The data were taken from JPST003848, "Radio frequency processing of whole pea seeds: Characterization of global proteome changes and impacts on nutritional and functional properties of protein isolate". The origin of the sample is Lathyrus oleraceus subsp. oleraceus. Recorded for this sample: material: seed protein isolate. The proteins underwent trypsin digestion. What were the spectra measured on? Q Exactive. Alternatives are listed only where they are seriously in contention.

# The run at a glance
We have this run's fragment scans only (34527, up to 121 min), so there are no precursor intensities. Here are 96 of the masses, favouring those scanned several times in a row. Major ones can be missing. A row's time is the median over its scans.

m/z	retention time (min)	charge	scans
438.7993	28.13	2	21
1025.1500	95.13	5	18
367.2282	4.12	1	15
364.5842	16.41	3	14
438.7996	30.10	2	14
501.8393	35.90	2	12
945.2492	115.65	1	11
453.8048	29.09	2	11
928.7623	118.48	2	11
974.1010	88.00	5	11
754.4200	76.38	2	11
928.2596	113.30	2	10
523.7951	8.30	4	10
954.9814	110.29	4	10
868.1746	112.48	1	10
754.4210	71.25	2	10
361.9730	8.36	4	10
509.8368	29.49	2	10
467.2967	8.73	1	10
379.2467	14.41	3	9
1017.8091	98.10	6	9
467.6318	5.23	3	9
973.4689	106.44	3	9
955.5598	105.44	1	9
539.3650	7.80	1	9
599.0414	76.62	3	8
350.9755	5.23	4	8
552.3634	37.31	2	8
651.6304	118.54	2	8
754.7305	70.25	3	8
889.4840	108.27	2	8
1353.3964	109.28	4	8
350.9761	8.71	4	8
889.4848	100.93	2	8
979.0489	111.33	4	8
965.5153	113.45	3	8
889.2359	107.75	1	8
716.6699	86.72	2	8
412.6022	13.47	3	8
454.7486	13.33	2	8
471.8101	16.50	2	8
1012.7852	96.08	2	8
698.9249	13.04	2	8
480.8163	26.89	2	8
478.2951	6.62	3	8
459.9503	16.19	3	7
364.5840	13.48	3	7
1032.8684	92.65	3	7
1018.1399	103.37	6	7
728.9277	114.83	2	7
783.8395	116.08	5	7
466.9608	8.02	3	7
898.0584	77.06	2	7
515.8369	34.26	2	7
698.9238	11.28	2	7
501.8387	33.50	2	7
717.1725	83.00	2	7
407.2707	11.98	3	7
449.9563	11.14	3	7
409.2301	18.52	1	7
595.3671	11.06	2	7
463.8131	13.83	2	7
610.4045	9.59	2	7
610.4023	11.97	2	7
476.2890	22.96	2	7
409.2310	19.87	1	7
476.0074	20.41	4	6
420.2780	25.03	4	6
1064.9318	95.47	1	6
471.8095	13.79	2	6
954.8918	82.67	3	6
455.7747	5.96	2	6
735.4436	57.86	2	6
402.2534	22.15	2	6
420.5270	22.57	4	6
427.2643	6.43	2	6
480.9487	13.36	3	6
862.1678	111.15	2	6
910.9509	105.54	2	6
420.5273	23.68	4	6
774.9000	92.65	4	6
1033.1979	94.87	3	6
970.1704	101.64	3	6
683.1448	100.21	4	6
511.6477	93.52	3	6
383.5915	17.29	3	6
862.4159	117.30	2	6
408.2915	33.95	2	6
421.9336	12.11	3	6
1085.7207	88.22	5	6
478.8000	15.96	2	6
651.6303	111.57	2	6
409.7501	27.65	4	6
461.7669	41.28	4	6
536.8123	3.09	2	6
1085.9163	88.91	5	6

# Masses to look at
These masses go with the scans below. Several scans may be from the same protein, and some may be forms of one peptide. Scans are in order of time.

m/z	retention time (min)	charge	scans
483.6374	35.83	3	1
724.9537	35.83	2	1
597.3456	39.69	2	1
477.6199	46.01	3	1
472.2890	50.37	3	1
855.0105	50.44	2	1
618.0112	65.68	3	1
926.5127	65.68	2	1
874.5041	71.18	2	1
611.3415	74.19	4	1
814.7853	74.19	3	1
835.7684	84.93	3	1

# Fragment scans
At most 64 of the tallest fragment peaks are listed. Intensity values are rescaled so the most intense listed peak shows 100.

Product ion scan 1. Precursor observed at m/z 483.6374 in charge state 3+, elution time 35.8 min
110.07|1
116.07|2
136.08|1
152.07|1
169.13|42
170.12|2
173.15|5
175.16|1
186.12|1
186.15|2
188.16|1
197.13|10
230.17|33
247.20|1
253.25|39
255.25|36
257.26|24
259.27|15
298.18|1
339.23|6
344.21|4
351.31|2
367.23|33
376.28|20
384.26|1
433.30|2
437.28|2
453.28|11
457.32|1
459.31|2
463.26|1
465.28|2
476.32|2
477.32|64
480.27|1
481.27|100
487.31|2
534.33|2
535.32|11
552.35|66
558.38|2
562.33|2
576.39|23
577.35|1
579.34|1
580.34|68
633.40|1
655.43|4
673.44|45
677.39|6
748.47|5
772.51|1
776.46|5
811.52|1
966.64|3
Fragment assignments: {"y(1) +K[+229.1629]": 376.28, "y(2) +T": 477.32, "y(3) +V": 576.39, "y(4) +P": 673.44, "y(5) +V": 772.51, "b(1) +[+229.1629]-H": 367.23, "b(2) +N": 481.27, "b(3) +V": 580.34, "b(4) +P": 677.39, "b(5) +V": 776.46, "y(2)-H2O": 459.31, "y(3)-H2O": 558.38, "y(4)-H2O": 655.43, "b(2)-H2O": 463.26, "b(3)-H2O": 562.33, "a(1)": 339.23, "a(2)": 453.28, "a(3)": 552.35, "a(5)": 748.47, "int VP-CO": 169.13, "int VP": 197.13, "int PVT": 298.18, "immonium H": 110.07, "intact tag": 230.17}
Possible sequences: {"[+229.1629]-HNVPVPVTK[+229.1629]": "firm"}
Protein: argininosuccinate synthase (KIW84_042023, A0A9D4XBQ5)

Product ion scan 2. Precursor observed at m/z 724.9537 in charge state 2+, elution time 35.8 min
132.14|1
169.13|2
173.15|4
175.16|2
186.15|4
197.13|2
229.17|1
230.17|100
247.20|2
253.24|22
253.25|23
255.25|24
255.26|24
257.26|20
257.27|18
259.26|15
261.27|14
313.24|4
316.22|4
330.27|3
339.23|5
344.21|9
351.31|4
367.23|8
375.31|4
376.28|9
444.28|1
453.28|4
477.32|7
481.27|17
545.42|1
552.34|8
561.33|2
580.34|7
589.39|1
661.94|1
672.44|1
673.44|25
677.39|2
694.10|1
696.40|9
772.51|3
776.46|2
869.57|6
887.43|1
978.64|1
Same neutral mass as scan 1, in a different charge state and at about the same time. Recurring here: scan 1's b(2), b(3), b(4), b(5), y(1), y(2), y(4) and y(5).
Fragment assignments: {"y(1) +K[+229.1629]": 376.28, "y(2) +T": 477.32, "y(4) +PV": 673.44, "y(5) +V": 772.51, "y(6) +P": 869.57, "b(1) +[+229.1629]-H": 367.23, "b(2) +N": 481.27, "b(3) +V": 580.34, "b(4) +P": 677.39, "b(5) +V": 776.46, "a(1)": 339.23, "a(2)": 453.28, "a(3)": 552.34, "intact tag": 230.17}
Possible sequences: {"[+229.1629]-HNVPVPVTK[+229.1629]": "firm"}
Protein: argininosuccinate synthase (KIW84_042023, A0A9D4XBQ5)

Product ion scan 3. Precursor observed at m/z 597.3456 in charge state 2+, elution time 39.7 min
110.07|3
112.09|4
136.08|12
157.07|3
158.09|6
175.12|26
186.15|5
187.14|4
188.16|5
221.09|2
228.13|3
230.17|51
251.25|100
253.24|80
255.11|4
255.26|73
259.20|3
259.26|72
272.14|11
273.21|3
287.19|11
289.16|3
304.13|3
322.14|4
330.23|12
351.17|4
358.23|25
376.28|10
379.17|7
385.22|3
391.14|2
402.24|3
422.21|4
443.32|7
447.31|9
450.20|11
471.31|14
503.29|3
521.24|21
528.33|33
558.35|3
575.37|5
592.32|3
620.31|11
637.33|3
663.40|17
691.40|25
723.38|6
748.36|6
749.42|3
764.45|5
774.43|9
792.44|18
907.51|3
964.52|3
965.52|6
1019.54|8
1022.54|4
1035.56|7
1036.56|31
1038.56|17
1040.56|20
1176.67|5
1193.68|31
Fragment assignments: {"y(1) +R": 175.12, "y(2) +N": 289.16, "y(3) +L": 402.24, "y(4) +T": 503.29, "y(6) +GY": 723.38, "y(8) +AI": 907.51, "b(1) +[+229.1629]-G": 287.19, "b(2) +A": 358.23, "b(3) +I": 471.31, "b(4) +G": 528.33, "b(5) +Y": 691.40, "b(6) +T": 792.44, "y(1)-NH3": 158.09, "y(2)-NH3": 272.14, "y(3)-NH3": 385.22, "b(6)-H2O": 774.43, "a(1)": 259.20, "a(2)": 330.23, "a(3)": 443.32, "a(5)": 663.40, "a(6)": 764.45, "precursor": 1193.68, "int GYT-H2O": 304.13, "int GYT": 322.14, "immonium R-NH3": 112.09, "immonium Y": 136.08, "intact tag": 230.17}
Possible sequences: {"[+229.1629]-GAIGYTLNR": "firm"}
Protein: Vacuolar cation/proton exchanger 3 (KIW84_070589, A0A9D4VGL4)

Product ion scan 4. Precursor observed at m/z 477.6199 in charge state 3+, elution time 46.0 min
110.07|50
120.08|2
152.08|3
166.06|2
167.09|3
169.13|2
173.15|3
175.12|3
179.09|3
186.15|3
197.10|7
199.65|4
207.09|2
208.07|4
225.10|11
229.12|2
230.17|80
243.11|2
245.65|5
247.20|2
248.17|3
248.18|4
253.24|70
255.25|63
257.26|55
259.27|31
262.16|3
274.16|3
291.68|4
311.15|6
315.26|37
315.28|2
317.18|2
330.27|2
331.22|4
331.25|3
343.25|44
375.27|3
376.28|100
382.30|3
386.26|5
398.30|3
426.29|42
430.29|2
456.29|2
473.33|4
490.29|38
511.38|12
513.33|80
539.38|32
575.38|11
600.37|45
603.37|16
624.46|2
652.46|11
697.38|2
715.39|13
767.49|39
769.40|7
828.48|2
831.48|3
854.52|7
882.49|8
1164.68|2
Fragment assignments: {"y(1) +K[+229.1629]": 376.28, "y(2) +H": 513.33, "y(3) +S": 600.37, "y(4) +D": 715.39, "y(5) +L": 828.48, "b(1) +[+229.1629]-I": 343.25, "b(2) +M[+15.9949]": 490.29, "b(3) +L": 603.37, "b(5) +LD": 831.48, "y(3)-H2O++": 291.68, "y(4)-H2O": 697.38, "b(2)-CH4SO": 426.29, "b(3)-CH4SO": 539.38, "b(4)-CH4SO": 652.46, "b(5)-CH4SO": 767.49, "b(6)-CH4SO": 854.52, "a(1)": 315.26, "a(3)": 575.38, "precursor-CH4SO+++": 456.29, "int SH-CO": 197.10, "int SH-H2O": 207.09, "int SH": 225.10, "int LD": 229.12, "immonium H": 110.07, "intact tag": 230.17}
Possible sequences: {"[+229.1629]-IM[+15.9949]LLDSHK[+229.1629]": "firm"}
Protein: Proteasome subunit beta (KIW84_025552, A0A9D4YKS7)

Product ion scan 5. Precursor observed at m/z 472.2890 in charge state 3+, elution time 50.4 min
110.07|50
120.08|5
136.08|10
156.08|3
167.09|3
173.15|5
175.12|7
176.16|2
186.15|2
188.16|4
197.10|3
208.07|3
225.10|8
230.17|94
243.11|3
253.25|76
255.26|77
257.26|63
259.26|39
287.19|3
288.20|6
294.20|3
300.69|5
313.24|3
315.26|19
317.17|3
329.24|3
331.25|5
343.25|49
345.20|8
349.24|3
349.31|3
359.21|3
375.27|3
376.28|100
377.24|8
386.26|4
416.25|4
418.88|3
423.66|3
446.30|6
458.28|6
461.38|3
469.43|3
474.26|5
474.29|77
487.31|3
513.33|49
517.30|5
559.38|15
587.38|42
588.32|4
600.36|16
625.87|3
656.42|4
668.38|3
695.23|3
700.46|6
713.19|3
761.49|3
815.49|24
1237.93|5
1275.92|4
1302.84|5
Relative to scan 4, this peptide measures about 15.99 Da lighter. The peaks in common include that scan's b(1), y(1), y(2) and y(3). Moved by the same mass: scan 4's b(2) to 474.29, b(3) to 587.38, b(5) to 815.49.
Fragment assignments: {"y(1) +K[+229.1629]": 376.28, "y(2) +H": 513.33, "y(3) +S": 600.36, "y(3)++": 300.69, "b(1) +[+229.1629]-I": 343.25, "b(2) +M": 474.29, "b(3) +L": 587.38, "b(4) +L": 700.46, "b(5) +D": 815.49, "a(1)": 315.26, "a(2)": 446.30, "a(3)": 559.38, "int SH-CO": 197.10, "int SH": 225.10, "immonium H": 110.07, "intact tag": 230.17}
Possible sequences: {"[+229.1629]-IMLLDSHK[+229.1629]": "firm"}
Protein: Proteasome subunit beta (KIW84_025552, A0A9D4YKS7)

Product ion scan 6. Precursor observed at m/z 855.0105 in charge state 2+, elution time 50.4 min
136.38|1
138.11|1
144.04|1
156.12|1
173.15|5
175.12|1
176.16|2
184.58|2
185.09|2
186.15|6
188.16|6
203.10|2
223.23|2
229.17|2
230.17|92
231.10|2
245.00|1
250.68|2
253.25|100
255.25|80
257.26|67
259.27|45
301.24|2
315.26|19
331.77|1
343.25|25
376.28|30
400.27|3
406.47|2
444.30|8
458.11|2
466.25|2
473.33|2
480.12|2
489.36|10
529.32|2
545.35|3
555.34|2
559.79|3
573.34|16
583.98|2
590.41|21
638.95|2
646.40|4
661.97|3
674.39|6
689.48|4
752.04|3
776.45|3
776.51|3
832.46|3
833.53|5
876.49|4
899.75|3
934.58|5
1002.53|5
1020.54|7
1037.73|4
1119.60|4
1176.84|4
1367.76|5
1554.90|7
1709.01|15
Fragment assignments: {"y(1) +K[+229.1629]": 376.28, "y(2) +L": 489.36, "y(3) +T": 590.41, "y(4) +V": 689.48, "y(5) +S": 776.51, "y(6) +G": 833.53, "y(7) +T": 934.58, "b(1) +[+229.1629]-I": 343.25, "b(2) +T": 444.30, "b(3) +E": 573.34, "b(4) +T": 674.39, "b(6) +TT": 876.49, "b(8) +GS": 1020.54, "b(9) +V": 1119.60, "b(3)-H2O": 555.34, "b(8)-H2O": 1002.53, "a(1)": 315.26, "a(3)": 545.35, "a(4)": 646.40, "precursor": 1709.01, "intact tag": 230.17}
Possible sequences: {"[+229.1629]-ITETTTGSVTLK[+229.1629]": "firm"}
Protein: argininosuccinate synthase (KIW84_042023, A0A9D4XBQ5)

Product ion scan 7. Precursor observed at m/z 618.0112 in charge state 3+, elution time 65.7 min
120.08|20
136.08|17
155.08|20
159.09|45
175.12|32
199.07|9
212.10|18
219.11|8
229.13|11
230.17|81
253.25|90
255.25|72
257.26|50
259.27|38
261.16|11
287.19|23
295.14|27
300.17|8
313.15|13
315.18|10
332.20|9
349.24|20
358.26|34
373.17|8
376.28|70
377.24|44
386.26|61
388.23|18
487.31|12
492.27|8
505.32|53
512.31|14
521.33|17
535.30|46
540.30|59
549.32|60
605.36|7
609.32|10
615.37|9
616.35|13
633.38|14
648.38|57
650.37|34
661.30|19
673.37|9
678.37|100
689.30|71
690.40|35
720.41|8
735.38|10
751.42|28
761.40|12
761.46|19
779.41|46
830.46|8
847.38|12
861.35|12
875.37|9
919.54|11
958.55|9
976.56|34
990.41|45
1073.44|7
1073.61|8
Fragment assignments: {"y(1) +R": 175.12, "y(4) +AAA": 388.23, "y(5) +F": 535.30, "y(6) +L": 648.38, "y(7) +I": 761.46, "y(9) +GT": 919.54, "y(10) +G": 976.56, "y(11) +P": 1073.61, "b(1) +[+229.1629]-G": 287.19, "b(2) +V": 386.26, "b(3) +Y": 549.32, "b(4) +E": 678.37, "b(5) +T": 779.41, "y(2)-NH3": 229.13, "y(3)-NH3": 300.17, "y(10)-H2O": 958.55, "b(5)-H2O": 761.40, "a(2)": 358.26, "a(3)": 521.33, "a(4)": 650.37, "a(5)": 751.42, "int PGG": 212.10, "int TPGG": 313.15, "int LFA": 332.20, "immonium F": 120.08, "immonium Y": 136.08, "intact tag": 230.17}
Possible sequences: {"[+229.1629]-GVYETPGGTILFAAAR": "firm"}
Protein: argininosuccinate synthase (KIW84_042023, A0A9D4XBQ5)

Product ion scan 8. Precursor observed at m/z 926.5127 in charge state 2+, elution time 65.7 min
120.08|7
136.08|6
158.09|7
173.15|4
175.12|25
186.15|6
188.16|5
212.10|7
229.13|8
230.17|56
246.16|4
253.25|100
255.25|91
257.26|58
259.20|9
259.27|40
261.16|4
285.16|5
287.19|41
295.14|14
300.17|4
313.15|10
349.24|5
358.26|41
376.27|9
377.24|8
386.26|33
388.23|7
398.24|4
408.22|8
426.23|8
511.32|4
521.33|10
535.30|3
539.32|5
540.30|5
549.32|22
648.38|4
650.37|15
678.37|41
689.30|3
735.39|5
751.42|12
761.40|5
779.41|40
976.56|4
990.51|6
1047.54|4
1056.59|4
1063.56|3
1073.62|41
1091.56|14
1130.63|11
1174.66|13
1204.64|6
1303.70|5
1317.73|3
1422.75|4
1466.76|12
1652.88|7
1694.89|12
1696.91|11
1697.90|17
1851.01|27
The same neutral mass as scan 7, in a different charge state and at about the same time. Recurring here: scan 7's b(4), b(5), y(1), y(4), y(5), y(6), y(10) and y(11).
Fragment assignments: {"y(1) +R": 175.12, "y(2) +A": 246.16, "y(4) +AA": 388.23, "y(5) +F": 535.30, "y(6) +L": 648.38, "y(10)": 976.56, "y(11) +P": 1073.62, "y(12) +T": 1174.66, "y(13) +E": 1303.70, "y(14) +Y": 1466.76, "b(1) +[+229.1629]-G": 287.19, "b(2) +V": 386.26, "b(3) +Y": 549.32, "b(4) +E": 678.37, "b(5) +T": 779.41, "b(8) +PGG": 990.51, "b(9) +T": 1091.56, "b(10) +I": 1204.64, "b(11) +L": 1317.73, "y(1)-NH3": 158.09, "y(2)-NH3": 229.13, "y(3)-NH3": 300.17, "y(11)-NH3": 1056.59, "b(5)-H2O": 761.40, "a(1)": 259.20, "a(2)": 358.26, "a(3)": 521.33, "a(4)": 650.37, "a(5)": 751.42, "a(9)": 1063.56, "int PGG": 212.10, "int LF": 261.16, "int TPGG": 313.15, "int PGGTI": 426.23, "int PGGTIL": 539.32, "immonium F": 120.08, "immonium Y": 136.08, "intact tag": 230.17}
Possible sequences: {"[+229.1629]-GVYETPGGTILFAAAR": "firm"}
Protein: argininosuccinate synthase (KIW84_042023, A0A9D4XBQ5)

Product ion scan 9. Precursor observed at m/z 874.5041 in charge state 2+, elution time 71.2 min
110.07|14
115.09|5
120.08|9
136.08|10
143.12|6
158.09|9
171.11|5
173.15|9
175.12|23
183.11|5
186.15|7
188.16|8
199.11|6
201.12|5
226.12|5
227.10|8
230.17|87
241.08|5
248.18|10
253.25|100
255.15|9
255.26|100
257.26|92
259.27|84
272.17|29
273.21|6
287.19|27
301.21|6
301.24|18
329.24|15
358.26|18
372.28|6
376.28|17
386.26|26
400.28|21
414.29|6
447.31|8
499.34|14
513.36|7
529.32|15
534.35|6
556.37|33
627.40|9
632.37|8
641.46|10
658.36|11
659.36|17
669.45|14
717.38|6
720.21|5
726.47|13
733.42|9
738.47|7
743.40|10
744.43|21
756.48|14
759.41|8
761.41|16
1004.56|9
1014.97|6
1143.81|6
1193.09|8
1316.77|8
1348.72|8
Fragment assignments: {"y(1) +R": 175.12, "y(7)": 744.43, "y(12)": 1348.72, "b(1) +[+229.1629]-V": 329.24, "b(2) +A": 400.28, "b(3) +L": 513.36, "b(4) +N": 627.40, "b(5) +V": 726.47, "b(7) +YD": 1004.56, "y(1)-NH3": 158.09, "a(1)": 301.24, "a(2)": 372.28, "immonium Y": 136.08, "intact tag": 230.17}
Possible sequences: {"[+229.1629]-VALNVYDLSQGLAR": "firm"}
Protein: PPPDE domain-containing protein (KIW84_034560, A0A9D5B4J1)

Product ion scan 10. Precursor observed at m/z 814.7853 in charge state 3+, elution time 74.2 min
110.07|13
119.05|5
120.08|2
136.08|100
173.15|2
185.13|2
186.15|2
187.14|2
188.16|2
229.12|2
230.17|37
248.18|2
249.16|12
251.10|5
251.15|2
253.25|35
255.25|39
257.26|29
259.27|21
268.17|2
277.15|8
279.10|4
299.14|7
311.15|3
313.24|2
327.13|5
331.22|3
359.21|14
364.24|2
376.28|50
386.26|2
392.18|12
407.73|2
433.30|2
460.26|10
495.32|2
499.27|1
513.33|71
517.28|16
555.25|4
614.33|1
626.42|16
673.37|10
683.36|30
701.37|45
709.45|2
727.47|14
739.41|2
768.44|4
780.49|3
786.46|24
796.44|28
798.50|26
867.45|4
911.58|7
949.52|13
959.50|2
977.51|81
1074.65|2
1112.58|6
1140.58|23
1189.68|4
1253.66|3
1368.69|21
Fragment assignments: {"y(1) +K[+229.1629]": 376.28, "y(2) +H": 513.33, "y(3) +L": 626.42, "y(4) +T": 727.47, "y(4)++": 364.24, "y(5) +A": 798.50, "y(6) +I": 911.58, "y(7) +Y": 1074.65, "y(8) +D": 1189.68, "b(1) +[+229.1629]-E": 359.21, "b(2) +T": 460.26, "b(3) +G": 517.28, "b(4) +P": 614.33, "b(5) +S": 701.37, "b(7) +LY": 977.51, "b(8) +Y": 1140.58, "b(9) +I": 1253.66, "b(10) +D": 1368.69, "y(2)-H2O": 495.32, "y(4)-H2O": 709.45, "y(5)-H2O": 780.49, "b(3)-H2O": 499.27, "b(5)-H2O": 683.36, "b(6)-H2O": 796.44, "b(7)-H2O": 959.50, "a(1)": 331.22, "a(5)": 673.37, "a(7)": 949.52, "a(8)": 1112.58, "int IA": 185.13, "int ID": 229.12, "int LY-CO": 249.16, "int DY-CO": 251.10, "int LH": 251.15, "int LY": 277.15, "int DY": 279.10, "int YY-CO": 299.14, "int YY": 327.13, "int YID": 392.18, "int YYID": 555.25, "immonium H": 110.07, "immonium Y": 136.08, "intact tag": 230.17}
Possible sequences: {"[+229.1629]-ETGPSLYYIDYIATLHK[+229.1629]": "firm"}
Protein: Proteasome subunit beta (KIW84_025552, A0A9D4YKS7)

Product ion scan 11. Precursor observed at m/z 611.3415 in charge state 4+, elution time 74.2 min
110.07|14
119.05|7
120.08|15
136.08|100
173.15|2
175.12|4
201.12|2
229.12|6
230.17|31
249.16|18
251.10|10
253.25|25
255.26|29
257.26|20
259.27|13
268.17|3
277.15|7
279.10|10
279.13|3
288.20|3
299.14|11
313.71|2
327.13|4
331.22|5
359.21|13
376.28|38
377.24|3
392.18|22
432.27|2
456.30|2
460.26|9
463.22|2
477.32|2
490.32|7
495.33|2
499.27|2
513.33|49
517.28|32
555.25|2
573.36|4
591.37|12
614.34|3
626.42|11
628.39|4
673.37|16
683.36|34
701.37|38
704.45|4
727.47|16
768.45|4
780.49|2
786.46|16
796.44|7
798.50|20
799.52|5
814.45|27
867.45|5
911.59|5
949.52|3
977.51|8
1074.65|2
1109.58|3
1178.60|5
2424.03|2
The same neutral mass as scan 10, in a different charge state and at about the same time. The peaks in common include scan 10's b(7), y(1), y(2), y(3), y(4), y(5), y(6) and y(7).
Fragment assignments: {"y(1) +K[+229.1629]": 376.28, "y(2) +H": 513.33, "y(3) +L": 626.42, "y(3)++": 313.71, "y(4) +T": 727.47, "y(5) +A": 798.50, "y(6) +I": 911.59, "y(6)++": 456.30, "y(7) +Y": 1074.65, "b(1) +[+229.1629]-E": 359.21, "b(2) +T": 460.26, "b(3) +G": 517.28, "b(4) +P": 614.34, "b(5) +S": 701.37, "b(6) +L": 814.45, "b(7) +Y": 977.51, "y(2)-H2O": 495.33, "y(5)-H2O": 780.49, "b(3)-H2O": 499.27, "b(5)-H2O": 683.36, "b(6)-H2O": 796.44, "a(1)": 331.22, "a(2)": 432.27, "a(5)": 673.37, "a(6)": 786.46, "a(7)": 949.52, "int SL": 201.12, "int ID": 229.12, "int LY-CO": 249.16, "int DY-CO": 251.10, "int LY": 277.15, "int DY": 279.10, "int YY-CO": 299.14, "int YY": 327.13, "int YID": 392.18, "int DYIA": 463.22, "int YYID": 555.25, "immonium H": 110.07, "immonium Y": 136.08, "intact tag": 230.17}
Possible sequences: {"[+229.1629]-ETGPSLYYIDYIATLHK[+229.1629]": "firm"}
Protein: Proteasome subunit beta (KIW84_025552, A0A9D4YKS7)

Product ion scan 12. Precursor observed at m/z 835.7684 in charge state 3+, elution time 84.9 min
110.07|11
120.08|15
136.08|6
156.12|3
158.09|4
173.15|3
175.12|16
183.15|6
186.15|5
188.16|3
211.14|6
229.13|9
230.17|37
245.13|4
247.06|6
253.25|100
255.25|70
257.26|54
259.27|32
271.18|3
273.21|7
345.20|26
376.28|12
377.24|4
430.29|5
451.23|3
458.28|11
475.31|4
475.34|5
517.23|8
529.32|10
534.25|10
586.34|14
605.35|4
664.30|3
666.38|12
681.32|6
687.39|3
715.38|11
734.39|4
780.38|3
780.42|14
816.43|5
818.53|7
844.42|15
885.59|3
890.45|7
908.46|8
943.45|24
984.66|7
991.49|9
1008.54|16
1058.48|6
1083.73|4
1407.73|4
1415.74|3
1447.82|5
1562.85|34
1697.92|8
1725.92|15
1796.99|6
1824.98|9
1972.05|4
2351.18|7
Fragment assignments: {"y(1) +R": 175.12, "y(4) +PC[+45.9877]L": 534.25, "y(5) +F": 681.32, "y(6) +V": 780.38, "y(7) +Y": 943.45, "y(8) +D": 1058.48, "y(9) +K[+229.1629]": 1415.74, "b(1) +[+229.1629]-D": 345.20, "b(2) +L": 458.28, "b(3) +Q": 586.34, "b(4) +E": 715.38, "b(5) +E": 844.42, "b(6) +F": 991.49, "b(8) +VK[+229.1629]": 1447.82, "b(9) +D": 1562.85, "b(10) +Y": 1725.92, "b(11) +V": 1824.98, "b(12) +F": 1972.05, "y(1)-NH3": 158.09, "y(2)-NH3": 271.18, "y(4)-NH3": 517.23, "y(5)-NH3": 664.30, "a(2)": 430.29, "a(4)": 687.39, "a(5)": 816.43, "a(10)": 1697.92, "a(11)": 1796.99, "immonium F": 120.08, "immonium Y": 136.08, "intact tag": 230.17}
Possible sequences: {"[+229.1629]-DLQEEFVK[+229.1629]DYVFPC[+45.9877]LR": "good"}
Protein: argininosuccinate synthase (KIW84_042023, A0A9D4XBQ5)

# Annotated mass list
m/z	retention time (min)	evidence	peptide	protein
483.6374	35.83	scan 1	[+229.1629]-HNVPVPVTK[+229.1629]	argininosuccinate synthase (A0A9D4XBQ5)
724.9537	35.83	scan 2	[+229.1629]-HNVPVPVTK[+229.1629]	argininosuccinate synthase (A0A9D4XBQ5)
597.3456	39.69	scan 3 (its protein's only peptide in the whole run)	[+229.1629]-GAIGYTLNR	Vacuolar cation/proton exchanger 3 (A0A9D4VGL4) (rests on one peptide)
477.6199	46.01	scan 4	[+229.1629]-IM[+15.9949]LLDSHK[+229.1629]	Proteasome subunit beta (A0A9D4YKS7)
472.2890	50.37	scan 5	[+229.1629]-IMLLDSHK[+229.1629]	Proteasome subunit beta (A0A9D4YKS7)
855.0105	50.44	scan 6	[+229.1629]-ITETTTGSVTLK[+229.1629]	argininosuccinate synthase (A0A9D4XBQ5)
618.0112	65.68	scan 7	[+229.1629]-GVYETPGGTILFAAAR	argininosuccinate synthase (A0A9D4XBQ5)
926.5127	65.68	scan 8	[+229.1629]-GVYETPGGTILFAAAR	argininosuccinate synthase (A0A9D4XBQ5)
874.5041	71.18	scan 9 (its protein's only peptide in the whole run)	[+229.1629]-VALNVYDLSQGLAR	PPPDE domain-containing protein (A0A9D5B4J1) (rests on one peptide)
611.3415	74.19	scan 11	[+229.1629]-ETGPSLYYIDYIATLHK[+229.1629]	Proteasome subunit beta (A0A9D4YKS7)
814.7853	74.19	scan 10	[+229.1629]-ETGPSLYYIDYIATLHK[+229.1629]	Proteasome subunit beta (A0A9D4YKS7)
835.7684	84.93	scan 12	[+229.1629]-DLQEEFVK[+229.1629]DYVFPC[+45.9877]LR	argininosuccinate synthase (A0A9D4XBQ5)

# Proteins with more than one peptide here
- Scans 1, 2, 6, 7, 8 and 12: 4 peptides of argininosuccinate synthase (KIW84_042023, A0A9D4XBQ5). These scans cover residues 141-156, 241-249, 349-364 and 410-421 of its 478 residues.
- Scans 4, 5, 10 and 11: 2 peptides of Proteasome subunit beta (KIW84_025552, A0A9D4YKS7). These scans cover residues 35-42 and 109-125 of its 204 residues.